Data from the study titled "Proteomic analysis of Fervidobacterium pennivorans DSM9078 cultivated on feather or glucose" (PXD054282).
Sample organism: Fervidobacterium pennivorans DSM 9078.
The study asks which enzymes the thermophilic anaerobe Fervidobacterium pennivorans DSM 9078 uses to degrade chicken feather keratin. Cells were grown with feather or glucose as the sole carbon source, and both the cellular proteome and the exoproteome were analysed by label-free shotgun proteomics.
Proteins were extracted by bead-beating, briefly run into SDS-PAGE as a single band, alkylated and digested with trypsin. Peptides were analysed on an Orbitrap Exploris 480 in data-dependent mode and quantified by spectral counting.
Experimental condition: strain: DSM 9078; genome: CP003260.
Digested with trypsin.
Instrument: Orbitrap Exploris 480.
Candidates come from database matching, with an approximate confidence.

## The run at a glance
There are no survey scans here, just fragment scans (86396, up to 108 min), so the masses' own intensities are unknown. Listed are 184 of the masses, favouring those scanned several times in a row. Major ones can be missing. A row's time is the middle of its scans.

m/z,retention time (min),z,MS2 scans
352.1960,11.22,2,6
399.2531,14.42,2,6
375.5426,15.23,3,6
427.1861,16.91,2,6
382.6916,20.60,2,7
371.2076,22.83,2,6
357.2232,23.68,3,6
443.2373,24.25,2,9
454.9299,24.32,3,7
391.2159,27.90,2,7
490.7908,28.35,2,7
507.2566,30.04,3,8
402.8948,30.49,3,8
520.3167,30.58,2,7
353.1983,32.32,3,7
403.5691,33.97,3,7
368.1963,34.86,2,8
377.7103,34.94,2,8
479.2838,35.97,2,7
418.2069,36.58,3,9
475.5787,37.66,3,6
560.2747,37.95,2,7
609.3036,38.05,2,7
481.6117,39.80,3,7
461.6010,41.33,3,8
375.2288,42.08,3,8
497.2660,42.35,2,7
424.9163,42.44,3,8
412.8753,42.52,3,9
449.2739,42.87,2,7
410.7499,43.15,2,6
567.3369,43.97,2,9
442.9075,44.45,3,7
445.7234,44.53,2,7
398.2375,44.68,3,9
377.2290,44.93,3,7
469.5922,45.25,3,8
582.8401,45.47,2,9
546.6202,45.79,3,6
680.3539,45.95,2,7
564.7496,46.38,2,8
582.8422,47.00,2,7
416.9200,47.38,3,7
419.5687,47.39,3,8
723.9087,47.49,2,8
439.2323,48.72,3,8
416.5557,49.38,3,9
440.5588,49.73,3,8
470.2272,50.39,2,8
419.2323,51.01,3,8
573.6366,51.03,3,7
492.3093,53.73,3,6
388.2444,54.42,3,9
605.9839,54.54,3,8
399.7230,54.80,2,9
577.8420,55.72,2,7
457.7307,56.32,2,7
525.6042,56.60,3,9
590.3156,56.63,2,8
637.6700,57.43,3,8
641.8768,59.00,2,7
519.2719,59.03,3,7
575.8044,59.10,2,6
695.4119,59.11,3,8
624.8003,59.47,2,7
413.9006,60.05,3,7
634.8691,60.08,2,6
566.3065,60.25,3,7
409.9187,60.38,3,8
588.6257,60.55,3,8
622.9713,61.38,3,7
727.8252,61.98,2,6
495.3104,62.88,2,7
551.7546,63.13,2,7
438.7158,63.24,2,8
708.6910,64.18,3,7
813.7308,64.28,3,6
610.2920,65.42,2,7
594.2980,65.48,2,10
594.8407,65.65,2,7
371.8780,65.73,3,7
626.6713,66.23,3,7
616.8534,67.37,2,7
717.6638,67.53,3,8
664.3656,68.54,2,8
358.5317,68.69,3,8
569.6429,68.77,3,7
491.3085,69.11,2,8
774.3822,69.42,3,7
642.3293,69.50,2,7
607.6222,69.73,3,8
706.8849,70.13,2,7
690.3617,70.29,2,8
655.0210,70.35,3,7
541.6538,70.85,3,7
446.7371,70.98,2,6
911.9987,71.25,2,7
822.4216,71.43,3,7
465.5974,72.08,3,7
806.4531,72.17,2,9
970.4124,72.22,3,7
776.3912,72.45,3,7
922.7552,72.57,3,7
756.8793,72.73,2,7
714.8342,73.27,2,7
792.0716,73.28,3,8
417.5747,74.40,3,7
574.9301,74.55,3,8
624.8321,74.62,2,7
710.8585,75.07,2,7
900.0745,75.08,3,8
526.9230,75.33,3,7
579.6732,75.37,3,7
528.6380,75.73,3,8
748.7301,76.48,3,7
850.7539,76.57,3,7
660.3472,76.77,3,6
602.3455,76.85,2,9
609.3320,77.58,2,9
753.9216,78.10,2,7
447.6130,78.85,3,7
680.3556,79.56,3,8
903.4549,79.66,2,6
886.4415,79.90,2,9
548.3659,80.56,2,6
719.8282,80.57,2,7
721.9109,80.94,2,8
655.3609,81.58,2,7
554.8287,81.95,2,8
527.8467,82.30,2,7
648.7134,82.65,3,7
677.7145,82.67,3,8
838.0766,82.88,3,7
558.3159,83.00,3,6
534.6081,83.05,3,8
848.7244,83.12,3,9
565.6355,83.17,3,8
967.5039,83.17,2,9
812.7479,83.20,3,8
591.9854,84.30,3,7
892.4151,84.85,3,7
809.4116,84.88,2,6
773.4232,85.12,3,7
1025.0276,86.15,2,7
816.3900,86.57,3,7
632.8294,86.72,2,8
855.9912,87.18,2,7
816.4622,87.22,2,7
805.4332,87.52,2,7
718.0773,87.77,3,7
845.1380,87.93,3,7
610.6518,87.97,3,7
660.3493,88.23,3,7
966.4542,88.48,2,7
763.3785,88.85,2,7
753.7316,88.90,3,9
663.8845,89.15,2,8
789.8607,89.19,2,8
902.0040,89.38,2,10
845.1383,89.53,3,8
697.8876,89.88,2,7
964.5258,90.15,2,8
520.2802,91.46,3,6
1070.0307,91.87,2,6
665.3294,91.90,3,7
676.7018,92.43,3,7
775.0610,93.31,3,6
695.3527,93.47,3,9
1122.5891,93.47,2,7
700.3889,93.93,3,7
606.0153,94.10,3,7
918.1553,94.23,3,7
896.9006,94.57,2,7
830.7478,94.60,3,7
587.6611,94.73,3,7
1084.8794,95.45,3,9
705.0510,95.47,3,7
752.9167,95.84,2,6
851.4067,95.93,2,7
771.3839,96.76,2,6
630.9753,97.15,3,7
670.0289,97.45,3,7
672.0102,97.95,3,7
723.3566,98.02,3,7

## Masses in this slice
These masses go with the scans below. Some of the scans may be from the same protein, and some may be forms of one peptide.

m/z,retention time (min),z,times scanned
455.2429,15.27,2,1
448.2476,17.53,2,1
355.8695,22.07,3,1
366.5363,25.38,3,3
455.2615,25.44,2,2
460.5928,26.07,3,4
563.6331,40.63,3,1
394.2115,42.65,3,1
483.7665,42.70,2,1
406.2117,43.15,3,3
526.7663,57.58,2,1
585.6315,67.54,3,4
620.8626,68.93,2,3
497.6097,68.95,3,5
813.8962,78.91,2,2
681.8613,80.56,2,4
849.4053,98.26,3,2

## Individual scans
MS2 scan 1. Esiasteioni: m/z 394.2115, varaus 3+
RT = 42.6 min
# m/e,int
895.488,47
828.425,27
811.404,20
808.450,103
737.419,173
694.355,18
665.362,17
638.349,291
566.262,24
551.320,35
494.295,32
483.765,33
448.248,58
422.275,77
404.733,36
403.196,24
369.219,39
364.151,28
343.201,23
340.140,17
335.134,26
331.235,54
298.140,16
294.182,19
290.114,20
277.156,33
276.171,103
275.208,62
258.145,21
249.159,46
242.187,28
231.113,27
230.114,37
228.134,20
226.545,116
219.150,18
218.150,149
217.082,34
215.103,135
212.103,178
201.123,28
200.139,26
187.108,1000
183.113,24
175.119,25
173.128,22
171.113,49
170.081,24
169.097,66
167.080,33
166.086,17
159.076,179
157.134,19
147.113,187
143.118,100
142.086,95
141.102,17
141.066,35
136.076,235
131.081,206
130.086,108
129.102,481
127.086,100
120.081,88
Identified fragments: {"y1 +K": 147.11, "y2 +K": 275.21, "y3 +F": 422.28, "y4 +E": 551.32, "y5 +S": 638.35, "y6 +V": 737.42, "y7 +A": 808.45, "y7^2": 404.73, "y8 +S": 895.49, "y8^2": 448.25, "y9^2 +A": 483.77, "b2 +DV": 215.10, "y1-18": 129.10, "y1-17": 130.09, "a2": 187.11, "a3": 258.15, "internal AS-28": 131.08, "internal AS-18": 141.07, "internal VA-28": 143.12, "internal AS": 159.08, "internal VA": 171.11, "internal ASA-18": 212.10, "internal SE": 217.08, "internal ASA": 230.11, "internal FK": 276.17, "internal SEF": 364.15, "imm. F": 120.08}
Match: DVASAVSEFKK
Confidence: very high
Other contenders: none in contention

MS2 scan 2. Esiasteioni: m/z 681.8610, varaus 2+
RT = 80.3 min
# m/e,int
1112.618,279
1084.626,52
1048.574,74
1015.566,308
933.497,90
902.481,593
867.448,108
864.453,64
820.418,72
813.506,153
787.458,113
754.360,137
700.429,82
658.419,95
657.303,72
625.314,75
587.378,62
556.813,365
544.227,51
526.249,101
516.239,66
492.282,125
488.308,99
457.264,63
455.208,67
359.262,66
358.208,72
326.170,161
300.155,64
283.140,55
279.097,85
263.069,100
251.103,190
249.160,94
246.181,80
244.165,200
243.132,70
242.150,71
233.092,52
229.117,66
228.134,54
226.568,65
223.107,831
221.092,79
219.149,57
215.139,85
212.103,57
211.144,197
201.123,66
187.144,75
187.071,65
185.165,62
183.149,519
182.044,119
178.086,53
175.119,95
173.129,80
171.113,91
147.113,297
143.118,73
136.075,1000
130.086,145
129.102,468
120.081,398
Identified fragments: {"y1 +K": 147.11, "y2 +V": 246.18, "y3 +L": 359.26, "y4 +E": 488.31, "y5 +V": 587.38, "y6 +A": 658.42, "y7 +E": 787.46, "y8 +D": 902.48, "y9 +L": 1015.57, "y10 +P": 1112.62, "y10^2": 556.81, "b2 +SY": 251.10, "y1-18": 129.10, "y1-17": 130.09, "b2-18": 233.09, "a2": 223.11, "internal AV-28": 143.12, "internal AV": 171.11, "internal PL-28": 183.15, "internal LD-28": 201.12, "internal PL": 211.14, "internal EL-28": 215.14, "internal LD": 229.12, "internal EL": 243.13, "internal EAV": 300.16, "internal PLD": 326.17, "internal PLDEA": 526.25, "internal PLDEAV": 625.31, "imm. Y": 136.08}
Match: SYPLDEAVELVK
Confidence: very high
Other contenders: none in contention

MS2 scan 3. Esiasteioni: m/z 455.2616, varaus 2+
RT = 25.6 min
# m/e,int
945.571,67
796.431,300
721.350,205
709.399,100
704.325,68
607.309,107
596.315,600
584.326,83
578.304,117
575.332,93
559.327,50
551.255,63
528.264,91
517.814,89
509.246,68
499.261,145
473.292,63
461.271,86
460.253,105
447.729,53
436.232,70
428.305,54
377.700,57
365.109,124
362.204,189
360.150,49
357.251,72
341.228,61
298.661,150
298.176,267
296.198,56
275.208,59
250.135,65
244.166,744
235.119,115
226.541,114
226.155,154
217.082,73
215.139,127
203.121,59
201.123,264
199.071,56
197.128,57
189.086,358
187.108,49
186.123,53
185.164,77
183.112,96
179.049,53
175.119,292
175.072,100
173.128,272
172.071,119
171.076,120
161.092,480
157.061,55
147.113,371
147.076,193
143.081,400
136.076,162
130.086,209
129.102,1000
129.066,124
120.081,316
Identified fragments: {"y1 +K": 147.11, "y4 +GTG": 362.20, "y5 +H": 499.26, "y5^2": 250.14, "y6 +P": 596.32, "y6^2": 298.66, "y7 +L": 709.40, "y8 +S": 796.43, "b2 +IS": 201.12, "y1-18": 129.10, "y1-17": 130.09, "y2-18": 186.12, "y2-17": 187.11, "y6-18": 578.30, "b2-18": 183.11, "b3-18": 296.20, "a2": 173.13, "internal SLP": 298.18}
Match: ISLPHGTGK
Confidence: very high
Other contenders: none in contention

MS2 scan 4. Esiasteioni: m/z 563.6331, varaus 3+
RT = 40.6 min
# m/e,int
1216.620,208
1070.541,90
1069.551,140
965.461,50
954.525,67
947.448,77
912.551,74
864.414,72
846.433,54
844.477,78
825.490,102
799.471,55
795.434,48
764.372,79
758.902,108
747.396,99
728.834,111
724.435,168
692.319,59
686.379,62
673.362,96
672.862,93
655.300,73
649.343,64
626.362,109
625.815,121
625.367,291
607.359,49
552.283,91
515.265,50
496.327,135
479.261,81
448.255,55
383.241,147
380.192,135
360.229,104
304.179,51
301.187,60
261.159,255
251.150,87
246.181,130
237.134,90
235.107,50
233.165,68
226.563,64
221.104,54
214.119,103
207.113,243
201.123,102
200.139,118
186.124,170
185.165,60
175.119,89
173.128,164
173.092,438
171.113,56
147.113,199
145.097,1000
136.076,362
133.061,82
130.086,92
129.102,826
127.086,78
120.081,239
Identified fragments: {"y1 +K": 147.11, "y2 +V": 246.18, "y3 +H": 383.24, "y4 +L": 496.33, "y5 +E": 625.37, "y6 +V": 724.44, "y7 +T": 825.49, "y8 +E": 954.53, "y9 +D": 1069.55, "y10 +F": 1216.62, "y11^2 +K": 672.86, "y13^2 +TA": 758.90, "b2 +TA": 173.09, "b8": 864.41, "b9 +T": 965.46, "y1-18": 129.10, "y1-17": 130.09, "y5-18": 607.36, "y5-18^2": 304.18, "b9-18": 947.45, "a2": 145.10, "internal TV-28": 173.13, "internal AK": 200.14, "internal TV": 201.12, "internal HV": 237.13, "internal LH": 251.15, "internal TAK": 301.19, "internal ELH": 380.19, "internal TAKF": 448.26, "internal VELH": 479.26, "imm. F": 120.08, "y11^2 isotope": 673.36}
Match: TATAKFDETVELHVK
Confidence: very high
Other contenders: none in contention

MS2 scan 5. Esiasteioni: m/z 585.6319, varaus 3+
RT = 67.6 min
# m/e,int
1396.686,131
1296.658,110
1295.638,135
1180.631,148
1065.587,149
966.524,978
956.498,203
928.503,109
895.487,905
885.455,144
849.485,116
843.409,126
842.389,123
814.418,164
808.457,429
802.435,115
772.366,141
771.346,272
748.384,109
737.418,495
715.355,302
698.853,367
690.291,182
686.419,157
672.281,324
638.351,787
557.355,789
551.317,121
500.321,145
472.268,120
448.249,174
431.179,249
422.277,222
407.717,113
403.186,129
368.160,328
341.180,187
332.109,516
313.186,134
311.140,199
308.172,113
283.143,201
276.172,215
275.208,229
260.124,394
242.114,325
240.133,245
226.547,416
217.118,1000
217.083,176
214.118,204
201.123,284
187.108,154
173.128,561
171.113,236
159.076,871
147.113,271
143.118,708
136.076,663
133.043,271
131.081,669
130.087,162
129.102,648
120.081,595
Against scan 1, the neutral mass is about 574.26 Da heavier. Shared peaks include scan 1's y2, y3, y4, y5, y6, y7, y8 and y8^2.
Identified fragments: {"y1 +K": 147.11, "y2 +K": 275.21, "y3 +F": 422.28, "y4 +E": 551.32, "y5 +S": 638.35, "y6 +V": 737.42, "y7 +A": 808.46, "y8 +S": 895.49, "y8^2": 448.25, "y9 +A": 966.52, "y10 +V": 1065.59, "y11 +D": 1180.63, "y12 +D": 1295.64, "y13 +T": 1396.69, "y13^2": 698.85, "y14^2 +V": 748.38, "b2 +TG": 159.08, "b3 +T": 260.12, "b7": 690.29, "y1-18": 129.10, "y1-17": 130.09, "b3-18": 242.11, "b4-18": 341.18, "b7-18": 672.28, "b8-18": 771.35, "b9-18": 842.39, "a2": 131.08, "internal VA-28": 143.12, "internal VA": 171.11, "internal TV-28": 173.13, "internal VS": 187.11, "internal TV": 201.12, "internal TD": 217.08, "internal FK": 276.17, "internal TDD": 332.11, "internal VTDD": 431.18, "imm. F": 120.08}
Match: TGTVTDDVASAVSEFKK
Confidence: very high
Other contenders: none in contention

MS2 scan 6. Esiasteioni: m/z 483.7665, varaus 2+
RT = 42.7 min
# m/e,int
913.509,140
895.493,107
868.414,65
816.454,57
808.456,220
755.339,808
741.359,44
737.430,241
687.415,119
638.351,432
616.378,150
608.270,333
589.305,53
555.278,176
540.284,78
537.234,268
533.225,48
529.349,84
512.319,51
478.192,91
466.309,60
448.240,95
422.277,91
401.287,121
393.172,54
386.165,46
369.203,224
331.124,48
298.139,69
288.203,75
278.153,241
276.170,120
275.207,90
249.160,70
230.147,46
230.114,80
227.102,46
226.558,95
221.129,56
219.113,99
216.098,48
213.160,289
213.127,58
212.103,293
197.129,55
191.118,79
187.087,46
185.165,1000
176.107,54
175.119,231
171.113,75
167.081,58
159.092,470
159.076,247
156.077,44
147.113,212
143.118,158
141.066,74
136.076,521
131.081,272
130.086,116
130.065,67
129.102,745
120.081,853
Compared with scan 1, the neutral mass is about 214.09 Da lighter. Shared peaks include scan 1's y1, y2, y3, y5, y6, y7 and y8.
Identified fragments: {"y1 +K": 147.11, "y2 +K": 275.21, "y3 +F": 422.28, "y5 +SE": 638.35, "y6 +V": 737.43, "y7 +A": 808.46, "y8 +S": 895.49, "b2 +AS": 159.08, "b3 +A": 230.11, "y1-18": 129.10, "y1-17": 130.09, "b2-18": 141.07, "b3-18": 212.10, "a2": 131.08, "imm. F": 120.08}
Match: ASAVSEFKK
Confidence: very high
Other contenders: none in contention

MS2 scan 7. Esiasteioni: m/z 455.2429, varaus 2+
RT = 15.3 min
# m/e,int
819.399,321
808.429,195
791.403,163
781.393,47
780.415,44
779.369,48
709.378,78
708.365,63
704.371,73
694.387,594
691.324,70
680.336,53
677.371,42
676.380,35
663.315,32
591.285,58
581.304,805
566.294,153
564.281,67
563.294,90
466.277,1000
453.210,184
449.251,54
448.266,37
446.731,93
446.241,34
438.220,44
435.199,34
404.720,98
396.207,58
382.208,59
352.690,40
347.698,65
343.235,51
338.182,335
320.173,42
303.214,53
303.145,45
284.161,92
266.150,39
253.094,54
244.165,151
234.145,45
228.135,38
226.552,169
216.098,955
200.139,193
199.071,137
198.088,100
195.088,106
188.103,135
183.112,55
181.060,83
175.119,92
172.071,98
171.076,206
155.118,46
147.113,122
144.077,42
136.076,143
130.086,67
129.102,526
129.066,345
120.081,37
Identified fragments: {"y1 +K": 147.11, "y2 +R": 303.21, "y3 +Y": 466.28, "y4 +D": 581.30, "y5 +I": 694.39, "y5^2": 347.70, "y6 +N": 808.43, "y6^2": 404.72, "b2 +TN": 216.10, "y1-18": 129.10, "y1-17": 130.09, "y3-18": 448.27, "y3-17": 449.25, "y4-18": 563.29, "y4-17": 564.28, "y5-18": 676.38, "y6-17": 791.40, "y6-17^2": 396.21, "b2-18": 198.09, "b2-17": 199.07, "a2": 188.10, "p-18^2": 446.24, "p-17^2": 446.73, "internal NI-28": 200.14, "internal NI": 228.14, "internal YR": 320.17, "internal DYR": 435.20, "imm. Y": 136.08}
Match: TNIDYRK
Confidence: very high
Other contenders: none in contention

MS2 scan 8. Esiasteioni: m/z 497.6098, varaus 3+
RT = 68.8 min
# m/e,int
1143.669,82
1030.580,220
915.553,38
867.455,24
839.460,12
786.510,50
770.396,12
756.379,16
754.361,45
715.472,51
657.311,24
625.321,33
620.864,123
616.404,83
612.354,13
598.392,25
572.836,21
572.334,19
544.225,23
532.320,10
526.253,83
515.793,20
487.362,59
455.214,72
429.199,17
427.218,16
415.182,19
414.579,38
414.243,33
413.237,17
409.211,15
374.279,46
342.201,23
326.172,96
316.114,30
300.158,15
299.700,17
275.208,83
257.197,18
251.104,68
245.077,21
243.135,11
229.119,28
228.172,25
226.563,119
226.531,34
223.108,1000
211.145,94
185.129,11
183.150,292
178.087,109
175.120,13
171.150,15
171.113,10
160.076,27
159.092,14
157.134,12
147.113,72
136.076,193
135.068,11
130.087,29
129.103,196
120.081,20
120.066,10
Compared with scan 2, this peptide measures about 128.10 Da heavier. Shared peaks include scan 2's b2 and y1. Shifted by that mass: that scan's y2 to 374.28 (y3 here), y3 to 487.36 (y4 here), y4 to 616.40 (y5 here), y5 to 715.47 (y6 here), y6 to 786.51 (y7 here).
Identified fragments: {"y1 +K": 147.11, "y2 +K": 275.21, "y3 +V": 374.28, "y4 +L": 487.36, "y5 +E": 616.40, "y6 +V": 715.47, "y7 +A": 786.51, "y8 +E": 915.55, "y9 +D": 1030.58, "y9^2": 515.79, "y10 +L": 1143.67, "y10^2": 572.33, "y11^2 +P": 620.86, "y11^3": 414.24, "b2 +SY": 251.10, "y1-18": 129.10, "y1-17": 130.09, "y2-18": 257.20, "y5-18": 598.39, "y5-18^2": 299.70, "y11-17^2": 612.35, "a2": 223.11, "internal AV": 171.11, "internal PL-28": 183.15, "internal PL": 211.15, "internal VK": 228.17, "internal LD": 229.12, "internal EL": 243.14, "internal DE": 245.08, "internal EAV": 300.16, "internal DEA": 316.11, "internal PLD": 326.17, "internal VEL": 342.20, "internal DEAV": 415.18, "internal LDEA": 429.20, "internal PLDE": 455.21, "internal PLDEA": 526.25, "internal PLDEAV": 625.32, "imm. Y": 136.08, "y11^3 isotope": 414.58, "y10^2 isotope": 572.84}
Match: SYPLDEAVELVKK
Confidence: very high
Other contenders: none in contention

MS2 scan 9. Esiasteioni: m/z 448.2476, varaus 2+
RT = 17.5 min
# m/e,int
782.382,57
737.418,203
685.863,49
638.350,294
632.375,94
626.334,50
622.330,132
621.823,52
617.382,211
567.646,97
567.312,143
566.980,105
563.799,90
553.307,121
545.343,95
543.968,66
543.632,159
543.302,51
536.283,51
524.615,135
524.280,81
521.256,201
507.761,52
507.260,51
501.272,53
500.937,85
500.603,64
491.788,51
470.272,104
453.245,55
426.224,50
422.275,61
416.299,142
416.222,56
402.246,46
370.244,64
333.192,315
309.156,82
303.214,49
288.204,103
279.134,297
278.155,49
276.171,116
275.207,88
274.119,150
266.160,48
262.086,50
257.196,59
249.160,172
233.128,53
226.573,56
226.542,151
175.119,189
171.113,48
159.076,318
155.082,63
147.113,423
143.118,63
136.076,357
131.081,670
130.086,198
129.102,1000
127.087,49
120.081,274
Against scan 6, the neutral mass is about 71.04 Da lighter. The peaks in common include that scan's y1, y2, y3, y5 and y6. Moved by the same mass: scan 6's b3 to 159.08 (b2 here).
Identified fragments: {"y1 +K": 147.11, "y2 +K": 275.21, "y3 +F": 422.28, "y5 +SE": 638.35, "y6 +V": 737.42, "b2 +SA": 159.08, "y1-18": 129.10, "y1-17": 130.09, "y2-18": 257.20, "a2": 131.08, "imm. F": 120.08}
Match: SAVSEFKK
Confidence: very high
Other contenders: none in contention

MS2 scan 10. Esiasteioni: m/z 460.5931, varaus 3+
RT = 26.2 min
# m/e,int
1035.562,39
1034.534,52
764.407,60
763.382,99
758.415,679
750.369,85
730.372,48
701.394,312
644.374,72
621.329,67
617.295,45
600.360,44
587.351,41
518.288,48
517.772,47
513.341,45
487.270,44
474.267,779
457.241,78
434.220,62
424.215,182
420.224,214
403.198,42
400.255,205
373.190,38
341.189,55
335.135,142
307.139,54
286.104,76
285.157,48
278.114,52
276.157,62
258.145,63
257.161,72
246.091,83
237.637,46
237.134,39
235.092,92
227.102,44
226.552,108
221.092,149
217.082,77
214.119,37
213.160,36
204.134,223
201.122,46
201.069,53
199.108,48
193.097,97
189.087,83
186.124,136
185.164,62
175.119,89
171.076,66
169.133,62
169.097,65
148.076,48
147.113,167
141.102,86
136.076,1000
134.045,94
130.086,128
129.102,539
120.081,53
Identified fragments: {"y1 +K": 147.11, "y2 +G": 204.13, "y4 +PV": 400.26, "y5 +I": 513.34, "b2 +TD": 217.08, "b6": 617.30, "b7 +I": 730.37, "b8^2 +H": 434.22, "y1-18": 129.10, "y1-17": 130.09, "y2-18": 186.12, "a2": 189.09}
Match: TDKTGNIHIPVGK
Confidence: high
Other contenders: none in contention

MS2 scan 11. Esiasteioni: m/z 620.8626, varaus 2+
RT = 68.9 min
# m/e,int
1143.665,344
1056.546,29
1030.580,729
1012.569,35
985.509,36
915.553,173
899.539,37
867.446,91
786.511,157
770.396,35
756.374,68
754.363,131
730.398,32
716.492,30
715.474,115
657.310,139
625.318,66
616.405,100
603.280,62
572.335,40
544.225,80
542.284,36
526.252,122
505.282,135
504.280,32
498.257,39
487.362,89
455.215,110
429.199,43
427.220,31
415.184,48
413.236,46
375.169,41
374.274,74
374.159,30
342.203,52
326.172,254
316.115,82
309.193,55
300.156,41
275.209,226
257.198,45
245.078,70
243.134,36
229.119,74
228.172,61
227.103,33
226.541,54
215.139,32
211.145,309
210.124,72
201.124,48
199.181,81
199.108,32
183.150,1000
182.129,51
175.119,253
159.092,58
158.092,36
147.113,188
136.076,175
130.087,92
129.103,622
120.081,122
Against scan 8, this peptide measures about 250.10 Da lighter. Recurring here: scan 8's y4, y5, y6, y7, y8, y9, y10 and y10^2.
Identified fragments: {"y1 +K": 147.11, "y2 +K": 275.21, "y3 +V": 374.27, "y4 +L": 487.36, "y5 +E": 616.41, "y6 +V": 715.47, "y7 +A": 786.51, "y8 +E": 915.55, "y9 +D": 1030.58, "y10 +L": 1143.67, "y10^2": 572.34, "b2 +PL": 211.15, "b3 +D": 326.17, "b4 +E": 455.22, "b5 +A": 526.25, "b6 +V": 625.32, "b7 +E": 754.36, "b8 +L": 867.45, "y1-18": 129.10, "y1-17": 130.09, "y2-18": 257.20, "y9-18": 1012.57, "a2": 183.15, "a4": 427.22, "a5": 498.26, "internal LD-28": 201.12, "internal EL-28": 215.14, "internal VK": 228.17, "internal LD": 229.12, "internal EL": 243.13, "internal DE": 245.08, "internal EAV": 300.16, "internal DEA": 316.12, "internal VEL": 342.20, "internal DEAV": 415.18, "internal LDEA": 429.20}
Match: PLDEAVELVKK
Confidence: very high
Other contenders: none in contention

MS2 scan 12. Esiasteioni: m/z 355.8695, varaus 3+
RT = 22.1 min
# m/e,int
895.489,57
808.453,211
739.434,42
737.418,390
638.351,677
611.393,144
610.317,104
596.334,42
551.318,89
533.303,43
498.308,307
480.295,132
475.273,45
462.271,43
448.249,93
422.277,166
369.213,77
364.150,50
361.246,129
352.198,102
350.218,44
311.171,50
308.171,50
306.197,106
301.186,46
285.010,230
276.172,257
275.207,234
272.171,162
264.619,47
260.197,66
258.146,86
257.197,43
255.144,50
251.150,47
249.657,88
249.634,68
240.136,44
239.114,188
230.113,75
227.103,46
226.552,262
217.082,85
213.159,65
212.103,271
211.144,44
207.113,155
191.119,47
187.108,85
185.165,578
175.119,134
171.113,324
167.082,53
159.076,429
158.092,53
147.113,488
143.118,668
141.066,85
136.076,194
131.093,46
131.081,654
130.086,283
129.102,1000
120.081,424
Against scan 6, this peptide measures about 99.07 Da heavier. Recurring here: scan 6's y1, y2, y3, y5, y6, y7 and y8. Moved by the same mass: scan 6's b2 to 258.15 (b3 here).
Identified fragments: {"y1 +K": 147.11, "y2 +K": 275.21, "y3 +F": 422.28, "y4 +E": 551.32, "y5 +S": 638.35, "y6 +V": 737.42, "y6^2": 369.21, "y7 +A": 808.45, "y8 +S": 895.49, "y8^2": 448.25, "b2 +VA": 171.11, "b3 +S": 258.15, "y1-18": 129.10, "y1-17": 130.09, "y2-18": 257.20, "y4-18": 533.30, "b3-18": 240.14, "b4-18": 311.17, "a2": 143.12, "internal ASA-18": 212.10, "internal ASA": 230.11, "internal SEF": 364.15, "imm. F": 120.08}
Match: VASAVSEFKK
Confidence: very high
Other contenders: none in contention

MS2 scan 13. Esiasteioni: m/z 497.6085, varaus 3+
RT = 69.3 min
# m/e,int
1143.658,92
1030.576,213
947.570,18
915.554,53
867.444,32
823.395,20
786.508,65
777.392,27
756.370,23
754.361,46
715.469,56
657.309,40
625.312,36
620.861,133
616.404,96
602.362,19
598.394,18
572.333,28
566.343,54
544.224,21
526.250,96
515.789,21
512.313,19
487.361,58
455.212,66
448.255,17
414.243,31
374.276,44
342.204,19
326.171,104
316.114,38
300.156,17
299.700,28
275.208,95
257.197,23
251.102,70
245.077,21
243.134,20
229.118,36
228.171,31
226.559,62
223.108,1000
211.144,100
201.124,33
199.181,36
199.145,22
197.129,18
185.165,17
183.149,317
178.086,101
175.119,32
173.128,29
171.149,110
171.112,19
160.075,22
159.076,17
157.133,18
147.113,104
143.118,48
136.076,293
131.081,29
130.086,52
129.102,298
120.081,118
The same precursor as scan 8. Recurring here: scan 8's y7, y8, y9, y9^2, y10, y10^2, y11^2 and y11^3.
Identified fragments: {"y1 +K": 147.11, "y2 +K": 275.21, "y3 +V": 374.28, "y4 +L": 487.36, "y5 +E": 616.40, "y6 +V": 715.47, "y7 +A": 786.51, "y8 +E": 915.55, "y9 +D": 1030.58, "y9^2": 515.79, "y10 +L": 1143.66, "y10^2": 572.33, "y11^2 +P": 620.86, "y11^3": 414.24, "b2 +SY": 251.10, "y1-18": 129.10, "y1-17": 130.09, "y2-18": 257.20, "y5-18": 598.39, "y5-18^2": 299.70, "a2": 223.11, "internal AV-28": 143.12, "internal AV": 171.11, "internal PL-28": 183.15, "internal LD-28": 201.12, "internal PL": 211.14, "internal VK": 228.17, "internal LD": 229.12, "internal EL": 243.13, "internal DE": 245.08, "internal EAV": 300.16, "internal DEA": 316.11, "internal PLD": 326.17, "internal VEL": 342.20, "internal PLDE": 455.21, "internal PLDEA": 526.25, "imm. Y": 136.08}
Match: SYPLDEAVELVKK
Confidence: very high
Other contenders: none in contention

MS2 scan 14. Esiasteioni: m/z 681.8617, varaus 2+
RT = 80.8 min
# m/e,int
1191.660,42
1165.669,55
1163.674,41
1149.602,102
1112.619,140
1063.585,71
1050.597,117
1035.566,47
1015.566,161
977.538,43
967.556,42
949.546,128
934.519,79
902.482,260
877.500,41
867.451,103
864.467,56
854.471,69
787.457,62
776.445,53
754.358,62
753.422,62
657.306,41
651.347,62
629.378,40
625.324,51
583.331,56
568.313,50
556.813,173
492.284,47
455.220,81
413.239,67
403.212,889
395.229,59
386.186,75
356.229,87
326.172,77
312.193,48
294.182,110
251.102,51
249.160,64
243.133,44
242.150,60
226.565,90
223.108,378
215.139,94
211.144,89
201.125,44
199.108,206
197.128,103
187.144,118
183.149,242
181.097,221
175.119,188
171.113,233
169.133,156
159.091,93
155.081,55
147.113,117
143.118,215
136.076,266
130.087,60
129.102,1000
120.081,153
The same precursor as scan 2. The peaks in common include scan 2's b2, y1, y7, y8, y9, y10 and y10^2.
Identified fragments: {"y1 +K": 147.11, "y7": 787.46, "y8 +D": 902.48, "y9 +L": 1015.57, "y10 +P": 1112.62, "y10^2": 556.81, "b2 +SY": 251.10, "y1-18": 129.10, "y1-17": 130.09, "a2": 223.11, "internal PLD": 326.17, "internal AVEL": 413.24, "imm. Y": 136.08}
Match: SYPLDEAVELVK
Confidence: high
Other contenders: none in contention

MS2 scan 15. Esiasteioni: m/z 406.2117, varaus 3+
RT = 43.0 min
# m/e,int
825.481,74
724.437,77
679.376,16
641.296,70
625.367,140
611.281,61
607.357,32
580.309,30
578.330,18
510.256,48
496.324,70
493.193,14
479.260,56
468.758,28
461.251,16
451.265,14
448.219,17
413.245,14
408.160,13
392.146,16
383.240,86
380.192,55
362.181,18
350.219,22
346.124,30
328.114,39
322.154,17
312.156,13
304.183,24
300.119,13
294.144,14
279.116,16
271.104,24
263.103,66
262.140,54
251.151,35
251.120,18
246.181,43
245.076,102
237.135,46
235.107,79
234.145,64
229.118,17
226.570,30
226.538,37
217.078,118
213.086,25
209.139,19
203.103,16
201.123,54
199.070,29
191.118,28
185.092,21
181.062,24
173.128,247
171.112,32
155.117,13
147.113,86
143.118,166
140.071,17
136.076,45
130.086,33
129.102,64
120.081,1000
Relative to scan 4, the neutral mass is about 472.26 Da lighter. The peaks in common include that scan's y1, y2, y3, y4, y5, y6 and y7. Shifted by that mass: scan 4's b8 to 392.15 (b3 here), b9 to 493.19 (b4 here).
Identified fragments: {"y1 +K": 147.11, "y2 +V": 246.18, "y3 +H": 383.24, "y4 +L": 496.32, "y5 +E": 625.37, "y6 +V": 724.44, "y7 +T": 825.48, "y7^2": 413.25, "b2 +FD": 263.10, "b3 +E": 392.15, "b4 +T": 493.19, "y1-18": 129.10, "y1-17": 130.09, "y5-18": 607.36, "y5-18^2": 304.18, "y8-18^2": 468.76, "a2": 235.11, "internal TV-28": 173.13, "internal TV": 201.12, "internal HV-28": 209.14, "internal VE": 229.12, "internal HV": 237.14, "internal DE": 245.08, "internal LH": 251.15, "internal DET-18": 328.11, "internal DET": 346.12, "internal LHV": 350.22, "internal ELH-18": 362.18, "internal ELH": 380.19, "internal VELH": 479.26, "imm. F": 120.08}
Match: FDETVELHVK
Confidence: very high
Other contenders: none in contention

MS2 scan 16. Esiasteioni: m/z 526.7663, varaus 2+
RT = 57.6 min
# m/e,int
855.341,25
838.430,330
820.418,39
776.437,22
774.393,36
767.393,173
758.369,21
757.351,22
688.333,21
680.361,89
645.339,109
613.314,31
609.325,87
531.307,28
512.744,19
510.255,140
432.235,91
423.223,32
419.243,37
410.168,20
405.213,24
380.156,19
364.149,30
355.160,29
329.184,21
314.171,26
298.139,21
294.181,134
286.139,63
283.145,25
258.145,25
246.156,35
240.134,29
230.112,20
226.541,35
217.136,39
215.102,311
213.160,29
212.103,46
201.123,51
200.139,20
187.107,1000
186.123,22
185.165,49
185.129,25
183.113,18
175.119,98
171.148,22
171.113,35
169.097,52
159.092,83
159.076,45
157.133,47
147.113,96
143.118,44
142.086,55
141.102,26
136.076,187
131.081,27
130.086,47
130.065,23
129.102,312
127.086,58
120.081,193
Compared with scan 1, this peptide measures about 128.09 Da lighter. The peaks in common include that scan's b2 and y1. Shifted by that mass: scan 1's y3 to 294.18 (y2 here), y4 to 423.22 (y3 here), y5 to 510.26 (y4 here), y6 to 609.33 (y5 here), y7 to 680.36 (y6 here).
Identified fragments: {"y1 +K": 147.11, "y2 +F": 294.18, "y3 +E": 423.22, "y4 +S": 510.26, "y5 +V": 609.33, "y6 +A": 680.36, "y7 +S": 767.39, "y8 +A": 838.43, "b2 +DV": 215.10, "b3 +A": 286.14, "y1-18": 129.10, "y1-17": 130.09, "y3-18": 405.21, "y8-18": 820.42, "b4-18": 355.16, "a2": 187.11, "a3": 258.15, "internal AS-28": 131.08, "internal VA-28": 143.12, "internal AS": 159.08, "internal VA": 171.11, "internal ASA-18": 212.10, "internal ASA": 230.11, "internal VASA": 329.18, "internal SEF": 364.15, "imm. F": 120.08}
Match: DVASAVSEFK
Confidence: very high
Other contenders: none in contention

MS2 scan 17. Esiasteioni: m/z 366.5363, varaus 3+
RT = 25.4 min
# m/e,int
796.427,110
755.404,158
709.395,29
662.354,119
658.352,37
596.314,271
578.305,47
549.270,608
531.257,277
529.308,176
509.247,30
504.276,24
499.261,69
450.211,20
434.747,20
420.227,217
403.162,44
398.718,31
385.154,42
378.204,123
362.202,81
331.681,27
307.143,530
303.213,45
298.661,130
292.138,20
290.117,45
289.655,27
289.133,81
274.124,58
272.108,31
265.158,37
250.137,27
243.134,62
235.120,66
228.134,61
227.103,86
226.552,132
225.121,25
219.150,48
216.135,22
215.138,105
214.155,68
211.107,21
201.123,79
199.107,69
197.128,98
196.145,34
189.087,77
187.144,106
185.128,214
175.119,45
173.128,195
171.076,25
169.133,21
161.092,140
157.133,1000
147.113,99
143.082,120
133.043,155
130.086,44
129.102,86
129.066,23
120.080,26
Compared with scan 3, this peptide measures about 188.08 Da heavier. The peaks in common include scan 3's y1, y4, y5, y5^2, y6, y6^2, y7 and y8.
Identified fragments: {"y1 +K": 147.11, "y4 +GTG": 362.20, "y5 +H": 499.26, "y5^2": 250.14, "y6 +P": 596.31, "y6^2": 298.66, "y7 +L": 709.40, "y8 +S": 796.43, "y8^2": 398.72, "b2 +ST": 189.09, "y1-18": 129.10, "y1-17": 130.09, "y6-18": 578.31, "y6-18^2": 289.66, "b2-18": 171.08, "a2": 161.09}
Match: STISLPHGTGK
Confidence: very high
Other contenders: none in contention

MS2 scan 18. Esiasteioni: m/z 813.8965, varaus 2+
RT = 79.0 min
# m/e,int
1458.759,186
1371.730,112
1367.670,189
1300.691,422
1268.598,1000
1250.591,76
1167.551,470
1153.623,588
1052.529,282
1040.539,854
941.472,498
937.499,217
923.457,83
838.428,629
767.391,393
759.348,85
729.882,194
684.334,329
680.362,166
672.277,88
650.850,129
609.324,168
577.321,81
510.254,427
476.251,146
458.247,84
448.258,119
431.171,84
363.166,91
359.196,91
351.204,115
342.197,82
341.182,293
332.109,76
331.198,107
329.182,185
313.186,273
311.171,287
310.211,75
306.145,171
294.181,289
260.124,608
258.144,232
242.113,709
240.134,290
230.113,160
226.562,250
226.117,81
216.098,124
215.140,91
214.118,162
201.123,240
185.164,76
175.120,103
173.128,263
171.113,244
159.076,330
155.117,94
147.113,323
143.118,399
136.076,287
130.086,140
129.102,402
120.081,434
Compared with scan 5, the neutral mass is about 128.10 Da lighter. The peaks in common include scan 5's b2, b3 and y1. Shifted by that mass: scan 5's y3 to 294.18 (y2 here), y5 to 510.25 (y4 here), y6 to 609.32 (y5 here), y7 to 680.36 (y6 here), y8 to 767.39 (y7 here).
Identified fragments: {"y1 +K": 147.11, "y2 +F": 294.18, "y4 +SE": 510.25, "y5 +V": 609.32, "y6 +A": 680.36, "y7 +S": 767.39, "y8 +A": 838.43, "y9 +V": 937.50, "y10 +D": 1052.53, "y11 +D": 1167.55, "y12 +T": 1268.60, "y13 +V": 1367.67, "y13^2": 684.33, "b2 +TG": 159.08, "b3 +T": 260.12, "b4 +V": 359.20, "y1-18": 129.10, "y1-17": 130.09, "y12-18": 1250.59, "b3-18": 242.11, "b4-18": 341.18, "b7-18": 672.28, "a4": 331.20, "internal VA-28": 143.12, "internal VA": 171.11, "internal TV-28": 173.13, "internal TV": 201.12, "internal ASA": 230.11, "internal GTV-18": 240.13, "internal GTV": 258.14, "internal VASA": 329.18, "internal TDD": 332.11, "imm. F": 120.08}
Match: TGTVTDDVASAVSEFK
Confidence: very high
Other contenders: none in contention

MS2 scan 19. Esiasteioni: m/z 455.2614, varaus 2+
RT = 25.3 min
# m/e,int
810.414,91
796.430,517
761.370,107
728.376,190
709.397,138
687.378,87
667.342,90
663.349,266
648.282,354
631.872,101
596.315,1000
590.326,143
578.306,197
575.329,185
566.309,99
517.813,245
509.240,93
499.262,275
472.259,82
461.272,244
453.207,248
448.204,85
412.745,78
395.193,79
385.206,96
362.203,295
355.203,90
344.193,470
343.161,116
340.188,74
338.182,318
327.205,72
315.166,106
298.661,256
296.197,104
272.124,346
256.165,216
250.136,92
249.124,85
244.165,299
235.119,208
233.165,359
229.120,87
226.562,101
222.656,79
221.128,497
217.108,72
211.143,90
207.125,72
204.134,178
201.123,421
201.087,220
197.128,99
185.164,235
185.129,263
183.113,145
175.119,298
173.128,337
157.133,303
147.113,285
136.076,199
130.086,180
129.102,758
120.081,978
The same precursor as scan 3 and at about the same time. Shared peaks include scan 3's y1, y4, y5, y5^2, y6, y6^2, y7 and y8.
Identified fragments: {"y1 +K": 147.11, "y2 +G": 204.13, "y4 +GT": 362.20, "y5 +H": 499.26, "y5^2": 250.14, "y6 +P": 596.32, "y6^2": 298.66, "y7 +L": 709.40, "y7^2": 355.20, "y8 +S": 796.43, "b2 +IS": 201.12, "y1-18": 129.10, "y1-17": 130.09, "y4-18": 344.19, "y6-18": 578.31, "b2-18": 183.11, "b3-18": 296.20, "a2": 173.13}
Match: ISLPHGTGK
Confidence: very high
Other contenders: none in contention

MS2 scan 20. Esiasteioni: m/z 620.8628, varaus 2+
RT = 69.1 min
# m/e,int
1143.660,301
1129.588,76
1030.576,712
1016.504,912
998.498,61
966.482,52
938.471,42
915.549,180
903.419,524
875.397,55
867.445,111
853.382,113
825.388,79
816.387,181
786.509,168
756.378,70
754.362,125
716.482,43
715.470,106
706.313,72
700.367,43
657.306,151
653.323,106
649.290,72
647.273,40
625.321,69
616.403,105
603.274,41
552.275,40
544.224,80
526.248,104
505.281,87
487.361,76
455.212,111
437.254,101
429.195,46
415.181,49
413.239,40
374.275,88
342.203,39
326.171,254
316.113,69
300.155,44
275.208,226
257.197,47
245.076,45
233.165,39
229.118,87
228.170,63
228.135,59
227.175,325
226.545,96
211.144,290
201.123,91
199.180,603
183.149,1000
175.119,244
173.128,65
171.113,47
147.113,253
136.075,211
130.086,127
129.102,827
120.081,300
The same precursor as scan 11 and at about the same time. Recurring here: scan 11's y3, y4, y5, y6, y7, y8, y9 and y10.
Identified fragments: {"y1 +K": 147.11, "y2 +K": 275.21, "y3 +V": 374.28, "y4 +L": 487.36, "y5 +E": 616.40, "y6 +V": 715.47, "y7 +A": 786.51, "y8 +E": 915.55, "y9 +D": 1030.58, "y10 +L": 1143.66, "b2 +PL": 211.14, "b3 +D": 326.17, "b4 +E": 455.21, "b5 +A": 526.25, "b6 +V": 625.32, "b7 +E": 754.36, "b8 +L": 867.45, "y1-18": 129.10, "y1-17": 130.09, "y2-18": 257.20, "a2": 183.15, "internal AV": 171.11, "internal LD-28": 201.12, "internal VK": 228.17, "internal LD": 229.12, "internal DE": 245.08, "internal EAV": 300.16, "internal DEA": 316.11, "internal VEL": 342.20, "internal AVEL": 413.24, "internal DEAV": 415.18, "internal LDEA": 429.20}
Match: PLDEAVELVKK
Confidence: very high
Other contenders: none in contention

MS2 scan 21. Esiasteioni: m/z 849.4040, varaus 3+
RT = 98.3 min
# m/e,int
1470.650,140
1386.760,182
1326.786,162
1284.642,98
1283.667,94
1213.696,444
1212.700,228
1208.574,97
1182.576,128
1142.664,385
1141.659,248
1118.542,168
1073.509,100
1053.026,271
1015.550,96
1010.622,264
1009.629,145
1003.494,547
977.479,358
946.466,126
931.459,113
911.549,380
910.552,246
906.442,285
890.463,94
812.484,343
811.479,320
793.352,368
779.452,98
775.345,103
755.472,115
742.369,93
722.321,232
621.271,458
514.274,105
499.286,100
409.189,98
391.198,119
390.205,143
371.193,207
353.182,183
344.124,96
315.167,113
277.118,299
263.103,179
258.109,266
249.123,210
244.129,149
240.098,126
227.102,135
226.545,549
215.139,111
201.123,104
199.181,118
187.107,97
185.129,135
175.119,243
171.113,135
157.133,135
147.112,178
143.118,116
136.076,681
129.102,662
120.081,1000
Identified fragments: {"y1 +K": 147.11, "y3 +MM": 409.19, "y5 +PD": 621.27, "y6 +T": 722.32, "y7 +A": 793.35, "y8 +I": 906.44, "y9 +A": 977.48, "b3 +ADK": 315.17, "b5 +IA": 499.29, "b7 +NE": 742.37, "b9 +GF": 946.47, "b13": 1470.65, "y1-18": 129.10, "y7-18": 775.35, "b8-18^2": 391.20, "internal PDM": 344.12, "imm. F": 120.08}
Match: ADKIANEGFFDFDVAIATPDMMK
Confidence: very high
Other contenders: none in contention

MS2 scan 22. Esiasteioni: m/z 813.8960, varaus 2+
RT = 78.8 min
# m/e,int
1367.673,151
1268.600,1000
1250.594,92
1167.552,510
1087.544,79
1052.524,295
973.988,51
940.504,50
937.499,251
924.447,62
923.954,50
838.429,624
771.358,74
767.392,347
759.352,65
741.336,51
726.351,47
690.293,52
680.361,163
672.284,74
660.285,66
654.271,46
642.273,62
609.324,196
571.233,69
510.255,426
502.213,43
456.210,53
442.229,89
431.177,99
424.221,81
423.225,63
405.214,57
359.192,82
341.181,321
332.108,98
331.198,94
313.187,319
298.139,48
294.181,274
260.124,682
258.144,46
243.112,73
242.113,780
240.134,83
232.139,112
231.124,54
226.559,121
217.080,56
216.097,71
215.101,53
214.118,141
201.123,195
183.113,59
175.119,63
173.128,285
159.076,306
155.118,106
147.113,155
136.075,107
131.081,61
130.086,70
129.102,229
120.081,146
Same precursor as scan 18 and at about the same time. Shared peaks include that scan's y6, y7, y8, y9, y10, y11, y12 and y13.
Identified fragments: {"y1 +K": 147.11, "y2 +F": 294.18, "y3 +E": 423.23, "y4 +S": 510.26, "y5 +V": 609.32, "y6 +A": 680.36, "y7 +S": 767.39, "y8 +A": 838.43, "y9 +V": 937.50, "y10 +D": 1052.52, "y11 +D": 1167.55, "y12 +T": 1268.60, "y13 +V": 1367.67, "b2 +TG": 159.08, "b3 +T": 260.12, "b4 +V": 359.19, "b7 +TDD": 690.29, "y1-18": 129.10, "y1-17": 130.09, "y3-18": 405.21, "y12-18": 1250.59, "y14-17^2": 726.35, "b3-18": 242.11, "b4-18": 341.18, "b5-18": 442.23, "b7-18": 672.28, "b8-18": 771.36, "a2": 131.08, "a4": 331.20, "internal TV-28": 173.13, "internal TV-18": 183.11, "internal TV": 201.12, "internal DV": 215.10, "internal TD": 217.08, "internal GTV-18": 240.13, "internal GTV": 258.14, "internal TDD": 332.11, "internal VTDD": 431.18, "imm. F": 120.08}
Match: TGTVTDDVASAVSEFK
Confidence: very high
Other contenders: none in contention

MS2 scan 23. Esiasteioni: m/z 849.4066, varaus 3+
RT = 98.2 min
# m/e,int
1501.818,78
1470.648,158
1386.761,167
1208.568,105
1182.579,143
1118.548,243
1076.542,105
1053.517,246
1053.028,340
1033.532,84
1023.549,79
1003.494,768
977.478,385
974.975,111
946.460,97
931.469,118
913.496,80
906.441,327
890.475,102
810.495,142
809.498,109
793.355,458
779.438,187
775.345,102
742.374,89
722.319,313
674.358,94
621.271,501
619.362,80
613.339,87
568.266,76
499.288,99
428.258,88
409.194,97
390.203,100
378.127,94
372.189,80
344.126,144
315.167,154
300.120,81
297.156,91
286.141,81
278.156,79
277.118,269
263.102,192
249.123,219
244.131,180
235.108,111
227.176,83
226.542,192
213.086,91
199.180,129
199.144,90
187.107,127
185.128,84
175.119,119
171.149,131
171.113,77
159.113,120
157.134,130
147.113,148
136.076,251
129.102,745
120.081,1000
The same precursor as scan 21 and at about the same time. Shared peaks include scan 21's b13, y1, y3, y5, y6, y7, y8 and y9.
Identified fragments: {"y1 +K": 147.11, "y2 +M": 278.16, "y3 +M": 409.19, "y5 +PD": 621.27, "y6 +T": 722.32, "y7 +A": 793.36, "y8 +I": 906.44, "y9 +A": 977.48, "y10 +V": 1076.54, "b3 +ADK": 315.17, "b4 +I": 428.26, "b5 +A": 499.29, "b6 +N": 613.34, "b7 +E": 742.37, "b9 +GF": 946.46, "b11 +FD": 1208.57, "b13 +FD": 1470.65, "y1-18": 129.10, "y7-18": 775.35, "b3-18": 297.16, "b19-17^2": 1003.49, "internal IA-28": 157.13, "internal VA": 171.11, "internal IA": 185.13, "internal PD": 213.09, "internal FD-28": 235.11, "internal DK": 244.13, "internal FD": 263.10, "internal DVA": 286.14, "internal PDM": 344.13, "internal DFD": 378.13, "imm. F": 120.08}
Match: ADKIANEGFFDFDVAIATPDMMK
Confidence: very high
Other contenders: none in contention

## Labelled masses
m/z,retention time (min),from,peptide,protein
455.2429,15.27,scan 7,TNIDYRK,rplA
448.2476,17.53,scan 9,SAVSEFKK,rplA
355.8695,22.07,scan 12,VASAVSEFKK,rplA
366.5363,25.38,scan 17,STISLPHGTGK,rplA
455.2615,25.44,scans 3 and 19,ISLPHGTGK,rplA
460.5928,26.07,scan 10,TDKTGNIHIPVGK,rplA
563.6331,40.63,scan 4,TATAKFDETVELHVK,rplA
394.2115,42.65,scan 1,DVASAVSEFKK,rplA
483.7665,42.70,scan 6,ASAVSEFKK,rplA
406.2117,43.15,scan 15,FDETVELHVK,rplA
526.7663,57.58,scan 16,DVASAVSEFK,rplA
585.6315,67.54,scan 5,TGTVTDDVASAVSEFKK,rplA
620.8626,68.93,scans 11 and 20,PLDEAVELVKK,rplA
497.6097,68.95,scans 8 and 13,SYPLDEAVELVKK,rplA
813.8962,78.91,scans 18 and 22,TGTVTDDVASAVSEFK,rplA
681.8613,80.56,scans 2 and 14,SYPLDEAVELVK,rplA
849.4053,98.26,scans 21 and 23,ADKIANEGFFDFDVAIATPDMMK,rplA

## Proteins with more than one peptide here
- Scans 1, 2, 3, 4, 5, 6, 7, 8, 9, 10, 11, 12, 13, 14, 15, 16, 17, 18, 19, 20, 21, 22 and 23: 17 peptides of Large ribosomal subunit protein uL1 (rplA, H9UCM6). These scans cover residues 20-54, 61-71, 101-123, 143-159 and 166-178 of its 235 residues.